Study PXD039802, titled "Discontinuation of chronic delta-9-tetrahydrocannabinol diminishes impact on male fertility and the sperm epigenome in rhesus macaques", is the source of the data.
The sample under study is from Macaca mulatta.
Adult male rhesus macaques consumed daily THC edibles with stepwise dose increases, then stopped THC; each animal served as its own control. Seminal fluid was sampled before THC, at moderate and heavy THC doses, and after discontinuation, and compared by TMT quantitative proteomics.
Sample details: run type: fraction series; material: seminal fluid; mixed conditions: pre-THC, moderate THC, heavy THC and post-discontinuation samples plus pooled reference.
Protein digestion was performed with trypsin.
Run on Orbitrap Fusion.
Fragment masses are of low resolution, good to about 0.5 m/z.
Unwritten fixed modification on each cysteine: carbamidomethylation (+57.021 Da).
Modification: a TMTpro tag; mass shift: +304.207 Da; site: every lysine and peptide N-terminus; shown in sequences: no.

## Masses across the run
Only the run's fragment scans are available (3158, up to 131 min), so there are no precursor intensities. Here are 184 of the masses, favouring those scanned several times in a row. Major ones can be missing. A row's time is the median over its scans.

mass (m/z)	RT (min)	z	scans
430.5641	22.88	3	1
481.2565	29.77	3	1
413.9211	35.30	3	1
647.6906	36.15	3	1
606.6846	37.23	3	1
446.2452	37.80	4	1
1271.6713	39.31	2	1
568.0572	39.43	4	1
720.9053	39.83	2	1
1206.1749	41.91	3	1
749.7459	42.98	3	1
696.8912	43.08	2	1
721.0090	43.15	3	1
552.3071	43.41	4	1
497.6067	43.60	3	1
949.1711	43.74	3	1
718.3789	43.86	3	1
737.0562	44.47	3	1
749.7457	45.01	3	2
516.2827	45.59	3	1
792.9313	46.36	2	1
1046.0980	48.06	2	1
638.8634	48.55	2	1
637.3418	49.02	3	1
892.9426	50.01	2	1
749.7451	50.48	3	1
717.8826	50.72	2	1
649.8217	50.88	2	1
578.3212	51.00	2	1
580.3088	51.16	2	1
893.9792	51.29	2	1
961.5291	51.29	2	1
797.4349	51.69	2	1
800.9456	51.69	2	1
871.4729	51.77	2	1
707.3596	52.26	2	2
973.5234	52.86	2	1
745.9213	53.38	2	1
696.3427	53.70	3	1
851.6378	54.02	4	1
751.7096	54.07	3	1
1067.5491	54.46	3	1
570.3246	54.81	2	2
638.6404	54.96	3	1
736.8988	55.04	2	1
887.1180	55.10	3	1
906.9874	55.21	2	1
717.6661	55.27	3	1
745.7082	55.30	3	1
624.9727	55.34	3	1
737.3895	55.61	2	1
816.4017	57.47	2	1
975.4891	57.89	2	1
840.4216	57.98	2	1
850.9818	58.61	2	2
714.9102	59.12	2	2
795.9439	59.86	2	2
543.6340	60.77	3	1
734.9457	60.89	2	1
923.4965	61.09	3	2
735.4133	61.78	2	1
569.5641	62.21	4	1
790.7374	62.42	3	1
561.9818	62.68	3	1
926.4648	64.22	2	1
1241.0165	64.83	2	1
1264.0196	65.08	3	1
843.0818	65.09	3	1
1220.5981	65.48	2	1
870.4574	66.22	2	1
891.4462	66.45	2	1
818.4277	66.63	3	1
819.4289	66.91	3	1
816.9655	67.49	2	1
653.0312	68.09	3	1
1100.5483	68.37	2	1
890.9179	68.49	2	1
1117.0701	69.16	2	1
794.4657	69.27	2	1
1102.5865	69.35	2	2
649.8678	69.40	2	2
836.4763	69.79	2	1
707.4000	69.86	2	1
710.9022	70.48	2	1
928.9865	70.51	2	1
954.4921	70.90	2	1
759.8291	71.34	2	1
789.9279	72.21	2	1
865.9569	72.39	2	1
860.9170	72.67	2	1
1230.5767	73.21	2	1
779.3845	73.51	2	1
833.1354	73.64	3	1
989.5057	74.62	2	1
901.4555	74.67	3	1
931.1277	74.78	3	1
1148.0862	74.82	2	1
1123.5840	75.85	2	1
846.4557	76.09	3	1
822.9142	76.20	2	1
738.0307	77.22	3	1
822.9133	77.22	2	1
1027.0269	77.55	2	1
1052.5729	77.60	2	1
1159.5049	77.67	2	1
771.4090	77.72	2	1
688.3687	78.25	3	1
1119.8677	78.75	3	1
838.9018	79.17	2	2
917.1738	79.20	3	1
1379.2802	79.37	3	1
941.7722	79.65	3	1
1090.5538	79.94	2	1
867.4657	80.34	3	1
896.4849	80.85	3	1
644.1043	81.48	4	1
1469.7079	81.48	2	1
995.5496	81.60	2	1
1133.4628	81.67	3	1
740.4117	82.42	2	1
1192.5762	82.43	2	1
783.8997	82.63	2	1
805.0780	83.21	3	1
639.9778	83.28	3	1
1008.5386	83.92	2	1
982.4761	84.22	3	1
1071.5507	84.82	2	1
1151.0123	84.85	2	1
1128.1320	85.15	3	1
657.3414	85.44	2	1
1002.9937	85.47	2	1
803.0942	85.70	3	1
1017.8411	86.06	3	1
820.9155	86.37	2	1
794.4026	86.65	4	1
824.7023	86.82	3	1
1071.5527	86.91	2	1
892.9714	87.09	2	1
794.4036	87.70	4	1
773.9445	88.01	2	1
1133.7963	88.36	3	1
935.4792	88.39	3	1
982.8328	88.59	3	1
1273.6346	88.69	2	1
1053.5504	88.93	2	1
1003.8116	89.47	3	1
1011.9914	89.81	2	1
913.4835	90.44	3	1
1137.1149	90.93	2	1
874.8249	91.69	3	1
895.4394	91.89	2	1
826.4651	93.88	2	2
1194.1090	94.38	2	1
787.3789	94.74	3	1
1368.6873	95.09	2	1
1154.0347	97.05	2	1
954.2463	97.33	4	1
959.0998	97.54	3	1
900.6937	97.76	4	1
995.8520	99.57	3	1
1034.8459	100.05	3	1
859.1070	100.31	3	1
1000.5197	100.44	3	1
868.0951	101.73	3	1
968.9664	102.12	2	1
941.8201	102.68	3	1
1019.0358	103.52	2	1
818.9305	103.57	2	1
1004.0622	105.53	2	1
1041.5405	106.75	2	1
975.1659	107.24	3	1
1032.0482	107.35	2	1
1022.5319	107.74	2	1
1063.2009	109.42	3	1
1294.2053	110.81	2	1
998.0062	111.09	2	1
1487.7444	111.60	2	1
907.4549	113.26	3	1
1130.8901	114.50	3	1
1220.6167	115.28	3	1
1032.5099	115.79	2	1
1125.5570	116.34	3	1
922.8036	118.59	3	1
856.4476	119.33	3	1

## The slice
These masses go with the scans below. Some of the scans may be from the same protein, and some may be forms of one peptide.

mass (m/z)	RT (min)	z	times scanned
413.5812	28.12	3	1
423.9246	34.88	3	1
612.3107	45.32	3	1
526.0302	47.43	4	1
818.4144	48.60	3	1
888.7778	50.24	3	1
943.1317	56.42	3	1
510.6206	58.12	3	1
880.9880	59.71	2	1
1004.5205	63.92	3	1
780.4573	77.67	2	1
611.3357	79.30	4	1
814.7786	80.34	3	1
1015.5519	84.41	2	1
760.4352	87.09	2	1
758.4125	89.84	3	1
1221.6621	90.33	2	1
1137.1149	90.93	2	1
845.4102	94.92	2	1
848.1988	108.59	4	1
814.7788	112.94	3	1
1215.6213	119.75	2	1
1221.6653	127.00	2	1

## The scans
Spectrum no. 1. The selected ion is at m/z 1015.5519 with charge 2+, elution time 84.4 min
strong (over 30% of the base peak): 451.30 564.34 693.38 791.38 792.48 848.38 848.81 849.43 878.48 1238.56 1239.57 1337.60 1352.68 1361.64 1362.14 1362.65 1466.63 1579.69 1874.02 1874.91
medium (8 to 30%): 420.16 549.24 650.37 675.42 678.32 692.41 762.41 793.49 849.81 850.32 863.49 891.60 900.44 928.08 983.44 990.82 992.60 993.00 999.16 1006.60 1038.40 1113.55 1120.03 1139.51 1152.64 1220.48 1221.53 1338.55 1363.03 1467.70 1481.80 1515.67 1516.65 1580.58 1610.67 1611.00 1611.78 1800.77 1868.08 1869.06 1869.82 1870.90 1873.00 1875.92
Labelled peaks:
420.16 → b1
451.30 → y1
549.24 → b2
564.34 → y2
650.37 → a3
675.42 → y3-18
678.32 → b3
693.38 → y3
791.38 → b4
792.48 → y4
793.49 → y4 isotope
878.48 → b5
891.60 → y5
992.60 → y6
1006.60 → parent-18(2+)
1038.40 → b6
1139.51 → b7
1152.64 → y7
1220.48 → b8-18
1221.53 → b8-18 isotope
1238.56 → b8
1239.57 → y8
1337.60 → b9
1338.55 → b9 isotope
1352.68 → y9
1466.63 → b10
1467.70 → b10 isotope
1481.80 → y10
1579.69 → b11
1580.58 → b11 isotope
Match: DEELSCTVVELK
Assignment confidence: 0.99
From: Serpin family A member 3 (SERPINA3, F6SL92)

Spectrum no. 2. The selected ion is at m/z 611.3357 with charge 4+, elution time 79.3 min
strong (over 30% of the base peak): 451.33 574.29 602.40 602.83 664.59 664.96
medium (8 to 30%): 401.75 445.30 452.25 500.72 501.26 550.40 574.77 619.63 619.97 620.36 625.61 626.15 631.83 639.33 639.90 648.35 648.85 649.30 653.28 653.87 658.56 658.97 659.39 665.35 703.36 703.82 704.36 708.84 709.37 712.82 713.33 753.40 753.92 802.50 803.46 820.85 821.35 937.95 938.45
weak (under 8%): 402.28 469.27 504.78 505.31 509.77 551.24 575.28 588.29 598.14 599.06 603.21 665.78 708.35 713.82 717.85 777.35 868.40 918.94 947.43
Labelled peaks:
451.33 → y1
452.25 → y1 isotope
469.27 → y7(2+)
504.78 → y8(2+)
550.40 → y2
551.24 → y2 isotope
574.29 → b8(2+)
588.29 → b3
602.83 → b9(2+)
619.97 → y10(2+)
648.35 → y11(2+)
653.28 → b10(2+)
703.36 → b4
712.82 → y12(2+)
717.85 → b11(2+)
753.40 → b12(2+)
777.35 → y13(2+)
802.50 → b5
803.46 → b5 isotope
820.85 → y14(2+)
Match: AVLDVSEEGTEASAATGVK
Assignment confidence: 0.99
From: Serpin family A member 3 (SERPINA3, F6SL92)

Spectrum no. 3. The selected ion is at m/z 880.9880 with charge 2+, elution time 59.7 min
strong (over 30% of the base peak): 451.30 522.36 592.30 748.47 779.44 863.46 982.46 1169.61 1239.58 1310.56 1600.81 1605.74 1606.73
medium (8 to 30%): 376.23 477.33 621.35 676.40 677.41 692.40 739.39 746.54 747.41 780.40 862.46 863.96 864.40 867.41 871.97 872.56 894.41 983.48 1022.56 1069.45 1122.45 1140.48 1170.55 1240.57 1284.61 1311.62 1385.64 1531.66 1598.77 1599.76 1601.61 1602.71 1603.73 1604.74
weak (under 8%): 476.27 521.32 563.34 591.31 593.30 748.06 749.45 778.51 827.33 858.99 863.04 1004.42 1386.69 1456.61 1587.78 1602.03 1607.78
Labelled peaks:
376.23 → b1
451.30 → y1
477.33 → b2
522.36 → y2
592.30 → b3
593.30 → b3 isotope
621.35 → y3
692.40 → y4
739.39 → b4
779.44 → y5
780.40 → y5 isotope
867.41 → b5
871.97 → parent-18(2+)
894.41 → y6
982.46 → b6
983.48 → b6 isotope
1004.42 → y7-18
1022.56 → y7
1069.45 → b7
1122.45 → b8-18
1140.48 → b8
1169.61 → y8
1170.55 → y8 isotope
1239.58 → b9
1240.57 → b9 isotope
1284.61 → y9
1310.56 → b10
1311.62 → b10 isotope
1385.64 → y10
1386.69 → y10 isotope
Match: ATDFQDSAVAK
Assignment confidence: 0.99
From: Serpin family A member 3 (SERPINA3, F6SL92)

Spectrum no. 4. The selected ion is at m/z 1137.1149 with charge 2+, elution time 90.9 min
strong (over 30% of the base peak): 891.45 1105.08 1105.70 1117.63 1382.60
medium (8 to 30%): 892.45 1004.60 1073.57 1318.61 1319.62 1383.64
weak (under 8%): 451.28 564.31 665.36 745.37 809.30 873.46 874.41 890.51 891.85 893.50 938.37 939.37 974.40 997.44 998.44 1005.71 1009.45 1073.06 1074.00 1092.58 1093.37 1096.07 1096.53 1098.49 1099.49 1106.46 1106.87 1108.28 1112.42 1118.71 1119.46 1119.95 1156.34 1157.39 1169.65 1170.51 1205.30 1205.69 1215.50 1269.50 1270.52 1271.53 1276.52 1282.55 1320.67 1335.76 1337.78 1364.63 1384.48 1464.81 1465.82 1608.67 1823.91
Labelled peaks:
451.28 → y1
564.31 → y2
665.36 → y3
809.30 → b4
873.46 → y5-18
874.41 → y5-17
891.45 → y5
938.37 → b5
1004.60 → y6
1005.71 → y6 isotope
1009.45 → b6
1117.63 → y7
1118.71 → y7 isotope
1156.34 → b7
1269.50 → b8
1270.52 → b8 isotope
1318.61 → y9-17
1319.62 → y9-17 isotope
1335.76 → y9
1364.63 → b9-18
1382.60 → b9
1383.64 → b9 isotope
1464.81 → y10
1465.82 → y10 isotope
1608.67 → b11
Match: M[Oxidation]EEVEAM[Oxidation]LLPETLK
Assignment confidence: 0.99
From: Serpin family A member 3 (SERPINA3, F6SL92)

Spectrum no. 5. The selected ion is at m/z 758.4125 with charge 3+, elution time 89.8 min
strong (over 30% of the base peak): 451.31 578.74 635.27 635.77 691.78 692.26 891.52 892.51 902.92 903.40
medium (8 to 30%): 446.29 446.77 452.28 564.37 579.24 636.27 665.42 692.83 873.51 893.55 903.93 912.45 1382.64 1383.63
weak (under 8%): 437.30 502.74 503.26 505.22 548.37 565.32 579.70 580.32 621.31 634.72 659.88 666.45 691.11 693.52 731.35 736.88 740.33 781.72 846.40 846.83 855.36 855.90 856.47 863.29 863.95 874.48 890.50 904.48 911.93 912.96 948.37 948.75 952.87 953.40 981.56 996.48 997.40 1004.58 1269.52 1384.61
Same neutral mass as scan 4, at another charge. Shared peaks include scan 4's b8, b9, y1, y2, y3, y5 and y6.
Labelled peaks:
446.29 → y5(2+)
451.31 → y1
564.37 → y2
565.32 → y2 isotope
578.74 → b7(2+)
635.27 → b8(2+)
665.42 → y3
666.45 → y3 isotope
691.78 → b9(2+)
731.35 → b10-18(2+)
740.33 → b10(2+)
855.36 → b12(2+)
873.51 → y5-18
891.52 → y5
892.51 → y5 isotope
912.45 → b13(2+)
1004.58 → y6
1269.52 → b8
1382.64 → b9
1383.63 → b9 isotope
Match: M[Oxidation]EEVEAM[Oxidation]LLPETLK
Assignment confidence: 0.99
From: Serpin family A member 3 (SERPINA3, F6SL92)

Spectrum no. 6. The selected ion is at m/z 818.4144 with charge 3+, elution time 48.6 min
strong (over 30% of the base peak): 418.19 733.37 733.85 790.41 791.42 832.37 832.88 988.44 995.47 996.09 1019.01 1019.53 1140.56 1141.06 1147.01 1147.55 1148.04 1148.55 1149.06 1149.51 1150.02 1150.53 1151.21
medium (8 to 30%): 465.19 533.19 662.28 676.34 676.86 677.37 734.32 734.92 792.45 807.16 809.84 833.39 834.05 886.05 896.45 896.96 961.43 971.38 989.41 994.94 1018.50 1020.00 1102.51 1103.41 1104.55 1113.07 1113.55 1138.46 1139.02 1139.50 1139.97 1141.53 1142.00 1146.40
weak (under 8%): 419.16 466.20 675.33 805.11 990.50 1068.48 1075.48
Labelled peaks:
418.19 → y3
419.16 → y3 isotope
465.19 → b1
466.20 → b1 isotope
533.19 → y4
662.28 → y5
675.33 → b3
676.34 → b6(2+)
733.37 → b7(2+)
790.41 → y6 or b4
832.37 → y11(2+) or b9(2+)
896.96 → b10(2+)
961.43 → b11(2+)
988.44 → y8
989.41 → y8 isotope
995.47 → y14(2+)
1019.01 → b12(2+)
1102.51 → y9
1103.41 → y9 isotope
1139.97 → b14(2+)
Match: CPLDKENPTQEDQDR
Assignment confidence: 0.99
From: Serpin family A member 3 (SERPINA3, F6SL92)

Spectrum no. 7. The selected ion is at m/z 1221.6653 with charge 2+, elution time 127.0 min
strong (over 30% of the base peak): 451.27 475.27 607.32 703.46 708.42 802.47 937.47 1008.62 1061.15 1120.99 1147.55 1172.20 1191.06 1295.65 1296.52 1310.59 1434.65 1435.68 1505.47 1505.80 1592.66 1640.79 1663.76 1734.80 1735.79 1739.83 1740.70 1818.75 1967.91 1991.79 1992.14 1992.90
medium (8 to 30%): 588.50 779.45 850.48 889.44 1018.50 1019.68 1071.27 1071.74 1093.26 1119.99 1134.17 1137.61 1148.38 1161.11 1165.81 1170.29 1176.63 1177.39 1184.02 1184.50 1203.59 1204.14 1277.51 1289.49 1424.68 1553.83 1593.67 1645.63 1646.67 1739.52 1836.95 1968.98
The same neutral mass as scan 2, in a different charge state, but 48 min later. Shared peaks include that scan's b3, b4, b5 and y1.
Labelled peaks:
451.27 → y1
475.27 → b2
588.50 → b3
607.32 → y3
703.46 → b4
708.42 → y4
779.45 → y5
802.47 → b5
850.48 → y6
889.44 → b6
937.47 → y7
1008.62 → y8
1018.50 → b7
1019.68 → b7 isotope
1137.61 → y9
1147.55 → b8
1148.38 → b8 isotope
1176.63 → a9
1295.65 → y11
1296.52 → y11 isotope
1424.68 → y12
1434.65 → b11
1435.68 → b11 isotope
1505.80 → b12
1553.83 → y13
1592.66 → b13
1593.67 → b13 isotope
1640.79 → y14
1663.76 → b14
1734.80 → b15
1735.79 → b15 isotope
1739.83 → y15
1740.70 → y15 isotope
1836.95 → y16-18
1967.91 → y17
1968.98 → y17 isotope
Match: AVLDVSEEGTEASAATGVK
Assignment confidence: 0.99
From: Serpin family A member 3 (SERPINA3, F6SL92)

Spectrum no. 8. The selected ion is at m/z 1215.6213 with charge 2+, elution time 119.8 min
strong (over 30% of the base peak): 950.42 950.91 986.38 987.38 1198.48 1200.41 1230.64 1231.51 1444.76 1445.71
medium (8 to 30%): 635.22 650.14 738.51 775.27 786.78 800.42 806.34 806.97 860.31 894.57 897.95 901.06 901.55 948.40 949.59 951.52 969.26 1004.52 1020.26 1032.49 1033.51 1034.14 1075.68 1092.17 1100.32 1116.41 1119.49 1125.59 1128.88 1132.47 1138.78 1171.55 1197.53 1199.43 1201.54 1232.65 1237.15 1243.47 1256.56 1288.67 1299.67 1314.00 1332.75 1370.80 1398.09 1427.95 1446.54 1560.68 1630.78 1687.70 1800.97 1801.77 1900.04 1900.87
Labelled peaks:
800.42 → y7
986.38 → y9
987.38 → y9 isotope
1032.49 → a8
1200.41 → y11
1201.54 → y11 isotope
1230.64 → b10
1231.51 → b10 isotope
1299.67 → y12
1444.76 → b12
1445.71 → b12 isotope
1630.78 → b14
1687.70 → b15
1800.97 → b16
1900.04 → b17
1900.87 → b17 isotope
Match: AIAANEADAVTLDAGLVYDAY
Assignment confidence: 0.90
From: Serotransferrin (TF, F7DHR8)

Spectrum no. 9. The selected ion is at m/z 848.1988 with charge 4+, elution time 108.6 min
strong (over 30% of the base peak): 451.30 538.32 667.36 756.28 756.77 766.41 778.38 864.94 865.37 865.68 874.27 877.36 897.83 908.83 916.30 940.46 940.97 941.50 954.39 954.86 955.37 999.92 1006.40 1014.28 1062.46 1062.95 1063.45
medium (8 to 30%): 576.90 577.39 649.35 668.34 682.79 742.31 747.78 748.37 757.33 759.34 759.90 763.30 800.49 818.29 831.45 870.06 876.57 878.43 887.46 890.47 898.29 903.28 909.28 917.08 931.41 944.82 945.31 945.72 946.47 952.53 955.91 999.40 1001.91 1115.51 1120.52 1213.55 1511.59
Labelled peaks:
451.30 → y7(2+)
763.30 → b4
870.06 → b13(2+)
876.57 → b5
940.46 → y16(2+)
999.92 → b16(2+)
1014.28 → y17(2+)
1120.52 → b7-18
Match: GCQLLVYPGAFN[Deamidated]LTTGPAHWELLQRSR
Assignment confidence: 0.45
From: Omega-amidase NIT2 (NIT2, A0A1D5QLX2), if the peptide is right

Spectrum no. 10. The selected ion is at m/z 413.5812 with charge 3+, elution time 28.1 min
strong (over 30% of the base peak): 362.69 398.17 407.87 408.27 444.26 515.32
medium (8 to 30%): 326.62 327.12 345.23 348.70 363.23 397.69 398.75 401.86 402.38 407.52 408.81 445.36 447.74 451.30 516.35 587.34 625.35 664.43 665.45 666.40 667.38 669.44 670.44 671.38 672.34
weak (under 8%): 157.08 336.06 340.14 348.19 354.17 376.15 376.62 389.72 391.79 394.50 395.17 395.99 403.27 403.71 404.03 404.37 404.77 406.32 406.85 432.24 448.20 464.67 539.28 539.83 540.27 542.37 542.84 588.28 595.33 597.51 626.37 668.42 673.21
Labelled peaks:
326.62 → y6(2+)
345.23 → y3
362.69 → b4(2+)
376.15 → b1
398.17 → b5(2+)
407.87 → parent-18(3+)
432.24 → y8(2+)
444.26 → y4
447.74 → b6(2+)
515.32 → y5
516.35 → y5 isotope
587.34 → b3
588.28 → b3 isotope
Match: APNHAVVAR
Assignment confidence: 0.95
From: Serotransferrin (TF, F7DHR8)

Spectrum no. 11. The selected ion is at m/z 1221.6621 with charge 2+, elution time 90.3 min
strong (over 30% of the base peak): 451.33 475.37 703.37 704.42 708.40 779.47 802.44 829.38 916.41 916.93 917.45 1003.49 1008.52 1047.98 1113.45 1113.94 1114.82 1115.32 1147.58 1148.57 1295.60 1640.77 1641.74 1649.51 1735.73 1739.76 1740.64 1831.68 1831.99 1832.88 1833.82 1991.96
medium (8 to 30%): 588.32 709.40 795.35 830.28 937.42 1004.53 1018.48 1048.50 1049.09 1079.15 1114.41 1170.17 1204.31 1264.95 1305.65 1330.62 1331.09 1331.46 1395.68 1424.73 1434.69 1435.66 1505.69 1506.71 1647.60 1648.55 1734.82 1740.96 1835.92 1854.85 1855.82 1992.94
Same neutral mass as scan 2, in a different charge state, but 11 min later. The peaks in common include that scan's b3, b4, b5 and y1.
Labelled peaks:
451.33 → y1
475.37 → b2
588.32 → b3
703.37 → b4
704.42 → b4 isotope
708.40 → y4
779.47 → y5
802.44 → b5
937.42 → y7
1008.52 → y8
1018.48 → b7
1147.58 → b8
1295.60 → y11
1305.65 → b10
1424.73 → y12
1434.69 → b11
1435.66 → b11 isotope
1505.69 → b12
1506.71 → b12 isotope
1640.77 → y14
1641.74 → y14 isotope
1734.82 → b15
1735.73 → b15 isotope
1739.76 → y15
1740.64 → y15 isotope
1835.92 → b16
1854.85 → y16
1855.82 → y16 isotope
1991.96 → b18
1992.94 → b18 isotope
Match: AVLDVSEEGTEASAATGVK
Assignment confidence: 0.99
From: Serpin family A member 3 (SERPINA3, F6SL92)

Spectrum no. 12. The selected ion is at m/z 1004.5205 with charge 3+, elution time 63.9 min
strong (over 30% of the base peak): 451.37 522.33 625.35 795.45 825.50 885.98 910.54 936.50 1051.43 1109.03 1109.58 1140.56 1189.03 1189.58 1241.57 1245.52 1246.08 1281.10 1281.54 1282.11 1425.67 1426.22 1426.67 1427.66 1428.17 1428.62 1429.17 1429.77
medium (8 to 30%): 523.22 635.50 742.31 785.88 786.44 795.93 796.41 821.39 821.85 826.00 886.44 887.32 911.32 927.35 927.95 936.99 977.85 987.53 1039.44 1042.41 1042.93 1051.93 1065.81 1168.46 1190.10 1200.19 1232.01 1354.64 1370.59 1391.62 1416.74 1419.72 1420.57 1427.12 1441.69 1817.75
Labelled peaks:
451.37 → y1
522.33 → y2
523.22 → y2 isotope
635.50 → y3
742.31 → b8(2+)
785.88 → b9(2+)
795.45 → y4
821.39 → b10(2+)
885.98 → b11(2+)
910.54 → y5
927.95 → b12-17(2+) or b12-18(2+)
936.50 → b12(2+)
1039.44 → y6
1042.41 → b14-18(2+)
1051.43 → b14(2+)
1065.81 → b5
1109.03 → b15(2+)
1140.56 → y7
1189.03 → b16(2+)
1241.57 → y8
1246.08 → b17(2+)
1281.54 → b18(2+)
1354.64 → b7
1370.59 → y9
1441.69 → y10
1817.75 → y13
Match: SAGKIECESAETTEDCIAK
Assignment confidence: 0.99
From: Serotransferrin (TF, F7DHR8)

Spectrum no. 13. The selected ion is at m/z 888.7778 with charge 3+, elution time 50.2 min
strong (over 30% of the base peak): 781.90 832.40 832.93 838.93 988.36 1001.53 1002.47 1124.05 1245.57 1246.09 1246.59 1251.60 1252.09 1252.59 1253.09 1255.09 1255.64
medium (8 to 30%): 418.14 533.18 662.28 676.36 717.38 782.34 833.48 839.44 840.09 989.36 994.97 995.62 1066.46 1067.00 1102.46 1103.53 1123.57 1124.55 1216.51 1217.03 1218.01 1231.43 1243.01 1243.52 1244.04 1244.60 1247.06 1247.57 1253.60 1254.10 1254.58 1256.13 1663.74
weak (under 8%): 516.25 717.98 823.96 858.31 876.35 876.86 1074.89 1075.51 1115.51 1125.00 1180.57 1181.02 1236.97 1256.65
Compared with scan 6, the neutral mass is about 211.09 Da heavier. Shared peaks include that scan's y3, y4, y5, y8 and y9. Shifted by that mass, divided by the ion's charge: that scan's b1 to 676.36 (b3 here), b6(2+) to 781.90 (b8(2+) here), b7(2+) to 838.93 (b9(2+) here), b11(2+) to 1067.00 (b13(2+) here), b14(2+) to 1245.57 (b16(2+) here).
Labelled peaks:
418.14 → y3
533.18 → y4
662.28 → y5
676.36 → b3
717.38 → b7(2+) or y15(3+)
781.90 → b8(2+)
832.40 → y11(2+)
838.93 → b9(2+)
988.36 → y8
989.36 → y8 isotope
994.97 → y14(2+)
1001.53 → b6
1002.47 → b6 isotope
1067.00 → b13(2+)
1074.89 → y15(2+)
1102.46 → y9
1103.53 → y9 isotope
1124.05 → b14(2+)
1231.43 → y10
1245.57 → b16(2+)
1663.74 → y11
Match: PNCPLDKENPTQEDQDR
Assignment confidence: 0.99
From: Serpin family A member 3 (SERPINA3, F6SL92)

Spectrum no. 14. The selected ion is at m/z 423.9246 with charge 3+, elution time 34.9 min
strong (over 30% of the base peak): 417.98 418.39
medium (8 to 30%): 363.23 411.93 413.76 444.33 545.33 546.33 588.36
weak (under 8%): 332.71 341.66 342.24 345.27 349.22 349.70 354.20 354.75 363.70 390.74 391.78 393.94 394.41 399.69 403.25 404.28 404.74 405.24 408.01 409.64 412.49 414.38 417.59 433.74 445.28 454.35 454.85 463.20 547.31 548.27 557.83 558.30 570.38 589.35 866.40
Labelled peaks:
341.66 → y6(2+)
345.27 → y3
354.20 → b4-18(2+)
363.23 → b4(2+)
404.28 → b1
404.74 → b5-18(2+)
413.76 → b5(2+)
417.98 → parent-18(3+)
444.33 → y4
445.28 → y4 isotope
454.35 → b6-18(2+)
545.33 → y5
546.33 → y5 isotope
570.38 → b3-18
588.36 → b3
589.35 → b3 isotope
Match: VPSHTVVAR
Assignment confidence: 0.99
From: Serotransferrin (TF, F7DHR8)

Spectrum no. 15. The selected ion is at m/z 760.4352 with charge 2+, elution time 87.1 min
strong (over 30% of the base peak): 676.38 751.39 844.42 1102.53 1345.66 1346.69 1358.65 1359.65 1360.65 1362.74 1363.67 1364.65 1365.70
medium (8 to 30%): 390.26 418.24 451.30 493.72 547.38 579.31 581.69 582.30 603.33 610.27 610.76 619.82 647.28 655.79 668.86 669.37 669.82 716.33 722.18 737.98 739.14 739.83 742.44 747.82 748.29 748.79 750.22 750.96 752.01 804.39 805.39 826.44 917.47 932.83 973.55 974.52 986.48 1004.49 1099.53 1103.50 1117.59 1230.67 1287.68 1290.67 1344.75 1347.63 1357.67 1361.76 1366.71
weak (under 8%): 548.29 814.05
Labelled peaks:
390.26 → a1
418.24 → b1
547.38 → b2
548.29 → b2 isotope
603.33 → y5
676.38 → b3
716.33 → y6
751.39 → parent-18(2+)
804.39 → b4
826.44 → y7-18
844.42 → y7
917.47 → b5
973.55 → y8
974.52 → y8 isotope
986.48 → b6-18
1004.49 → b6
1099.53 → b7-18
1102.53 → y9
1103.50 → y9 isotope
1117.59 → b7
1230.67 → b8
1345.66 → b9
1346.69 → b9 isotope
Match: IEEQLSLLDR
Assignment confidence: 0.99
From: Serpin family A member 3 (SERPINA3, F6SL92)

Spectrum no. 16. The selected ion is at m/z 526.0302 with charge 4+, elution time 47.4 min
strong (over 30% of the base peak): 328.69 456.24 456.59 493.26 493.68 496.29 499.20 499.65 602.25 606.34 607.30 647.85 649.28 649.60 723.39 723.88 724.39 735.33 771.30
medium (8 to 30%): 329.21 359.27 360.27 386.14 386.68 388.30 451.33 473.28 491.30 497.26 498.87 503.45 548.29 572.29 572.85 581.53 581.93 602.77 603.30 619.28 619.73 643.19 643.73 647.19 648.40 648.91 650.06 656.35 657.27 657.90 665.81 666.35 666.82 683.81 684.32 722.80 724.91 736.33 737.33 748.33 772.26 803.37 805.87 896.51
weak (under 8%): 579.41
Labelled peaks:
328.69 → y5(2+)
359.27 → y3
360.27 → y3 isotope
386.14 → y6(2+)
456.24 → y8(3+)
473.28 → b2-18
491.30 → b2
496.29 → y4
497.26 → y4 isotope
602.25 → y7(2+)
606.34 → b3
607.30 → b3 isotope
656.35 → y5
665.81 → b6(2+)
684.32 → y8(2+)
723.39 → b7(2+)
735.33 → b4
736.33 → b4 isotope
748.33 → y9(2+)
771.30 → y6
772.26 → y6 isotope
803.37 → b8(2+)
805.87 → y10(2+)
Match: SVDEYKDCHLAR
Assignment confidence: 0.99
From: Serotransferrin (TF, F7DHR8)

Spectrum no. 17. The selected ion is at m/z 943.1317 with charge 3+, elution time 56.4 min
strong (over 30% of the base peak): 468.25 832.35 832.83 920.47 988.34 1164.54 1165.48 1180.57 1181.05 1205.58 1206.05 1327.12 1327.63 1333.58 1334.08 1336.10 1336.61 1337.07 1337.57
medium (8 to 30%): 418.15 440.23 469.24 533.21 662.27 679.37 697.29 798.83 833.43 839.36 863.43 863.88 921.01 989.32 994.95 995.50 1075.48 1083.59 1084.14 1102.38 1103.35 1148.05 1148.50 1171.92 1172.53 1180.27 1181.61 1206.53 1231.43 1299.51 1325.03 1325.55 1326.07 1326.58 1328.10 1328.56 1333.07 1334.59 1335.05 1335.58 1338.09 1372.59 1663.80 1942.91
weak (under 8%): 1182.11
Compared with scan 13, the neutral mass is about 163.06 Da heavier. Recurring here: scan 13's y4, y5, y8, y9, y10, y11, y11(2+) and y14(2+). Moved by the same mass, divided by the ion's charge: that scan's b3 to 839.36 (b4 here), b6 to 1164.54 (b7 here), b8(2+) to 863.43 (b9(2+) here), b9(2+) to 920.47 (b10(2+) here), b13(2+) to 1148.50 (b14(2+) here).
Labelled peaks:
418.15 → y3
440.23 → a1
468.25 → b1
469.24 → b1 isotope
533.21 → y4
662.27 → y5
679.37 → b3
798.83 → b8(2+)
832.35 → y11(2+)
839.36 → b4
863.43 → b9(2+)
920.47 → b10(2+)
988.34 → y8
989.32 → y8 isotope
994.95 → y14(2+)
1075.48 → y15(2+)
1083.59 → b13(2+)
1102.38 → y9
1103.35 → y9 isotope
1148.50 → b14(2+)
1164.54 → b7
1165.48 → b7 isotope
1180.57 → y17(2+)
1206.05 → b15(2+)
1231.43 → y10
1327.12 → b17(2+)
1663.80 → y11
Match: YPNCPLDKENPTQEDQDR
Assignment confidence: 0.99
From: Serpin family A member 3 (SERPINA3, F6SL92)

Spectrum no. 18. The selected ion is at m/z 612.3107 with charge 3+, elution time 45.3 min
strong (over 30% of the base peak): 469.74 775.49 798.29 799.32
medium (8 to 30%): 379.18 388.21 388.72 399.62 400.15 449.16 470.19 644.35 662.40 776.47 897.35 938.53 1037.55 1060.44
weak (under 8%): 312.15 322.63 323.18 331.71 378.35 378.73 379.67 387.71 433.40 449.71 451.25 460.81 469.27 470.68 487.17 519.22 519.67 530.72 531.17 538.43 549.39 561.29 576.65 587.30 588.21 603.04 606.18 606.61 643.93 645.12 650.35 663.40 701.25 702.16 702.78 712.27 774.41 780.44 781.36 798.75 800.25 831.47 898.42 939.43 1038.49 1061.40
Labelled peaks:
312.15 → y2
388.21 → b5(2+)
399.62 → y6(2+)
449.16 → y7(2+)
469.74 → b6(2+)
530.72 → y8(2+)
561.29 → b3
644.35 → b4-18
662.40 → b4
663.40 → b4 isotope
701.25 → y5
775.49 → b5
776.47 → b5 isotope
798.29 → y6
897.35 → y7
898.42 → y7 isotope
938.53 → b6
939.43 → b6 isotope
1037.55 → b7
1038.49 → b7 isotope
1060.44 → y8
1061.40 → y8 isotope
Match: GAQTLYVPNCDHR
Assignment confidence: 0.99
From: Insulin-like growth factor-binding protein 6 (IGFBP6, H9FTZ5)

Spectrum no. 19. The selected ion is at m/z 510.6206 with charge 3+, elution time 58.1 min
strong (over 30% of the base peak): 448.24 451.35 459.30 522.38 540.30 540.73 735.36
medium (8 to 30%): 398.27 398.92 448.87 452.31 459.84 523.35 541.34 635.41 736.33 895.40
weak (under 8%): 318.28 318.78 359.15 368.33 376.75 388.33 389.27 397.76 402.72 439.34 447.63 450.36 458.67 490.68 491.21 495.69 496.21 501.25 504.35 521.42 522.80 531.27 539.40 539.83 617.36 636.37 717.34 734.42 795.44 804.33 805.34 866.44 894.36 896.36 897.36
Labelled peaks:
318.28 → y3(2+)
368.33 → b4(2+)
398.27 → y4(2+)
448.24 → b5(2+) or y5(2+)
451.35 → y1
452.31 → y1 isotope
522.38 → y2
540.30 → b7(2+)
635.41 → y3
636.37 → b3
717.34 → b4-18
735.36 → b4
736.33 → b4 isotope
795.44 → y4
895.40 → b5
896.36 → b5 isotope
Match: DDTVCLAK
Assignment confidence: 0.99
From: Serotransferrin (TF, F7DHR8)

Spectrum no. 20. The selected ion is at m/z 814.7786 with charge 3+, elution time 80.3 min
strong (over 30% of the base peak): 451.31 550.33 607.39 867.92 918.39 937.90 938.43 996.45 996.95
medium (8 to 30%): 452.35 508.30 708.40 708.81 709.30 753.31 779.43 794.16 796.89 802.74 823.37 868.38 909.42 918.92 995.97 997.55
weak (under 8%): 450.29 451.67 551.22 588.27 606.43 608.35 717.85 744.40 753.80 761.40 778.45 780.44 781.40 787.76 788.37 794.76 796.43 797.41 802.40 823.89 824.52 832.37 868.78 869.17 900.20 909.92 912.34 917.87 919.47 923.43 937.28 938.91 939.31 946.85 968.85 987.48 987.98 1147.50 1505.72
The same neutral mass as scan 2, at another charge. Recurring here: that scan's b3, b5, b11(2+), b12(2+), y1 and y2.
Labelled peaks:
451.31 → y1
550.33 → y2
551.22 → y2 isotope
588.27 → b3
607.39 → y3
608.35 → y3 isotope
708.40 → y4
708.81 → b11-18(2+)
717.85 → b11(2+)
744.40 → b12-18(2+)
753.31 → b12(2+)
761.40 → y5-18
779.43 → y5
780.44 → y5 isotope
796.89 → b13(2+)
802.40 → b5
823.37 → b14-18(2+)
867.92 → b15(2+)
909.42 → b16-18(2+)
918.39 → b16(2+)
937.90 → b17-18(2+) or y7
996.45 → b18(2+)
1147.50 → b8
1505.72 → b12
Match: AVLDVSEEGTEASAATGVK
Assignment confidence: 0.99
From: Serpin family A member 3 (SERPINA3, F6SL92)

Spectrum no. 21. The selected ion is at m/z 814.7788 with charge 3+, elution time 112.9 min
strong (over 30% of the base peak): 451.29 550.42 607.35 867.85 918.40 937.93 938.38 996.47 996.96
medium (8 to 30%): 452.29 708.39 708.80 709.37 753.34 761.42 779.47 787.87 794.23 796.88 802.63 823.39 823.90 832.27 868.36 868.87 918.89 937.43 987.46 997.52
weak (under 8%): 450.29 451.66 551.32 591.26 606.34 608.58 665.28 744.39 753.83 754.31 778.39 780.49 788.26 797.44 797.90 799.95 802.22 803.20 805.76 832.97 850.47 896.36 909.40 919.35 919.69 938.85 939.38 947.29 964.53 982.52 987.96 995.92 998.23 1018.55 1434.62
The same precursor as scan 20, but 33 min later. Shared peaks include that scan's b15(2+), b16(2+), b18(2+), y1, y2, y3, y4 and y5.
Labelled peaks:
451.29 → y1
550.42 → y2
551.32 → y2 isotope
607.35 → y3
708.39 → y4
708.80 → b11-18(2+)
744.39 → b12-18(2+)
753.34 → b12(2+)
761.42 → y5-18
779.47 → y5
780.49 → y5 isotope
787.87 → b13-18(2+)
796.88 → b13(2+)
802.63 → b5
823.39 → b14-18(2+)
832.27 → b14(2+)
850.47 → y6
867.85 → b15(2+)
909.40 → b16-18(2+)
918.40 → b16(2+)
937.43 → y7
987.46 → b18-18(2+)
996.47 → b18(2+)
1018.55 → b7
1434.62 → b11
Match: AVLDVSEEGTEASAATGVK
Assignment confidence: 0.99
From: Serpin family A member 3 (SERPINA3, F6SL92)

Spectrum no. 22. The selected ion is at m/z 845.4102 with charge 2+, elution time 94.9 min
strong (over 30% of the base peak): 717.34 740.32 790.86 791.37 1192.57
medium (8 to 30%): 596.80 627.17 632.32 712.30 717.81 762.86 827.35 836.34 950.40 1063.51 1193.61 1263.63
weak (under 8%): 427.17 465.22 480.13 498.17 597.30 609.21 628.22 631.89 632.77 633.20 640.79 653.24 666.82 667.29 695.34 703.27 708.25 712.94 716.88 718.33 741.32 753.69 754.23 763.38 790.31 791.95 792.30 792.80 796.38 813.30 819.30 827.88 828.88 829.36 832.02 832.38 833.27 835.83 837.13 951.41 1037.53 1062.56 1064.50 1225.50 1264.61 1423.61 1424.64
Labelled peaks:
427.17 → y3
465.22 → b1
480.13 → y4-18
498.17 → y4
609.21 → y5-18
627.17 → y5
628.22 → y5 isotope
653.24 → b3
712.30 → a4
740.32 → b4 or y6
819.30 → b5-18
836.34 → parent-18(2+)
950.40 → y8 or b6
1037.53 → y9
1063.51 → b7
1064.50 → b7 isotope
1192.57 → b8
1193.61 → b8 isotope
1225.50 → y11
1263.63 → b9
1264.61 → b9 isotope
1423.61 → b10
1424.64 → b10 isotope
Match: CSTSPLLEACTF
Assignment confidence: 0.99
From: Serotransferrin (TF, F7DHR8)

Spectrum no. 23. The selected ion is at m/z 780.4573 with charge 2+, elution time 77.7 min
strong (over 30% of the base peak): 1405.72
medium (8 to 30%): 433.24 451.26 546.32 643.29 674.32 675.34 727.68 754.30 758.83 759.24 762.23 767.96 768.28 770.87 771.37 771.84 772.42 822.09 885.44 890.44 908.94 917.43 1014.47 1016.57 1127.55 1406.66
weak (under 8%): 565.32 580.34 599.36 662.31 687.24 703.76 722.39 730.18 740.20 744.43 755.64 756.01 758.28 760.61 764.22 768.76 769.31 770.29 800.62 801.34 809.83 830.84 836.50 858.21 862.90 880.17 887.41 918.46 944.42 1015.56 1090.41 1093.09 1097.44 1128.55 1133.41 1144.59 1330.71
Labelled peaks:
433.24 → b1
546.32 → b2
643.29 → y5
675.34 → b3
754.30 → y6-18
772.42 → y6
885.44 → y7
917.43 → b5
918.46 → b5 isotope
1014.47 → y8
1015.56 → y8 isotope
1016.57 → b6
1127.55 → y9
1128.55 → y9 isotope
1144.59 → b7
Match: QLELEVQQLR
Assignment confidence: 0.99
From: Envoplakin (EVPL, F7GGR8)

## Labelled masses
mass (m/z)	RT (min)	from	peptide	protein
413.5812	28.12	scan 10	APNHAVVAR	Serotransferrin (F7DHR8)
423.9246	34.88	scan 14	VPSHTVVAR	Serotransferrin (F7DHR8)
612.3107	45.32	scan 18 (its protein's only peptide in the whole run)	GAQTLYVPNCDHR	IGFBP6 (rests on one peptide)
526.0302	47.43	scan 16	SVDEYKDCHLAR	Serotransferrin (F7DHR8)
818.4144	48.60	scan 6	CPLDKENPTQEDQDR	SERPINA3
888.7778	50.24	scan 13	PNCPLDKENPTQEDQDR	SERPINA3
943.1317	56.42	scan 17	YPNCPLDKENPTQEDQDR	SERPINA3
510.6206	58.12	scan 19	DDTVCLAK	Serotransferrin (F7DHR8)
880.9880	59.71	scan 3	ATDFQDSAVAK	SERPINA3
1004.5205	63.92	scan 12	SAGKIECESAETTEDCIAK	Serotransferrin (F7DHR8)
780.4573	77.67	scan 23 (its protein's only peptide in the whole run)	QLELEVQQLR	EVPL (rests on one peptide)
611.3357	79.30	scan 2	AVLDVSEEGTEASAATGVK	SERPINA3
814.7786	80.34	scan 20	AVLDVSEEGTEASAATGVK	SERPINA3
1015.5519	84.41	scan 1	DEELSCTVVELK	SERPINA3
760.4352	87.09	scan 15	IEEQLSLLDR	SERPINA3
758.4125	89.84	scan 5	M[Oxidation]EEVEAM[Oxidation]LLPETLK	SERPINA3
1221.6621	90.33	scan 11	AVLDVSEEGTEASAATGVK	SERPINA3
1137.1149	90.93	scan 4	M[Oxidation]EEVEAM[Oxidation]LLPETLK	SERPINA3
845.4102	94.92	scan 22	CSTSPLLEACTF	Serotransferrin (F7DHR8)
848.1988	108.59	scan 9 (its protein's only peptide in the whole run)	GCQLLVYPGAFN[Deamidated]LTTGPAHWELLQRSR (only a guess)	NIT2, if the peptide is right (rests on one peptide)
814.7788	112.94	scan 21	AVLDVSEEGTEASAATGVK	SERPINA3
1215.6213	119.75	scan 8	AIAANEADAVTLDAGLVYDAY	Serotransferrin (F7DHR8)
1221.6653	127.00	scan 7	AVLDVSEEGTEASAATGVK	SERPINA3

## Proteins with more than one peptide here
- Scans 1, 2, 3, 4, 5, 6, 7, 11, 13, 15, 17, 20 and 21: 8 peptides of Serpin family A member 3 (SERPINA3, F6SL92). These scans cover residues 24-41, 143-152, 167-177, 256-267, 284-297 and 361-379 of its 423 residues.
- Scans 8, 10, 12, 14, 16, 19 and 22: 7 peptides of Serotransferrin (TF, F7DHR8). These scans cover residues 70-90, 253-273, 381-399, 601-609, 652-659 and 684-695 of its 698 residues.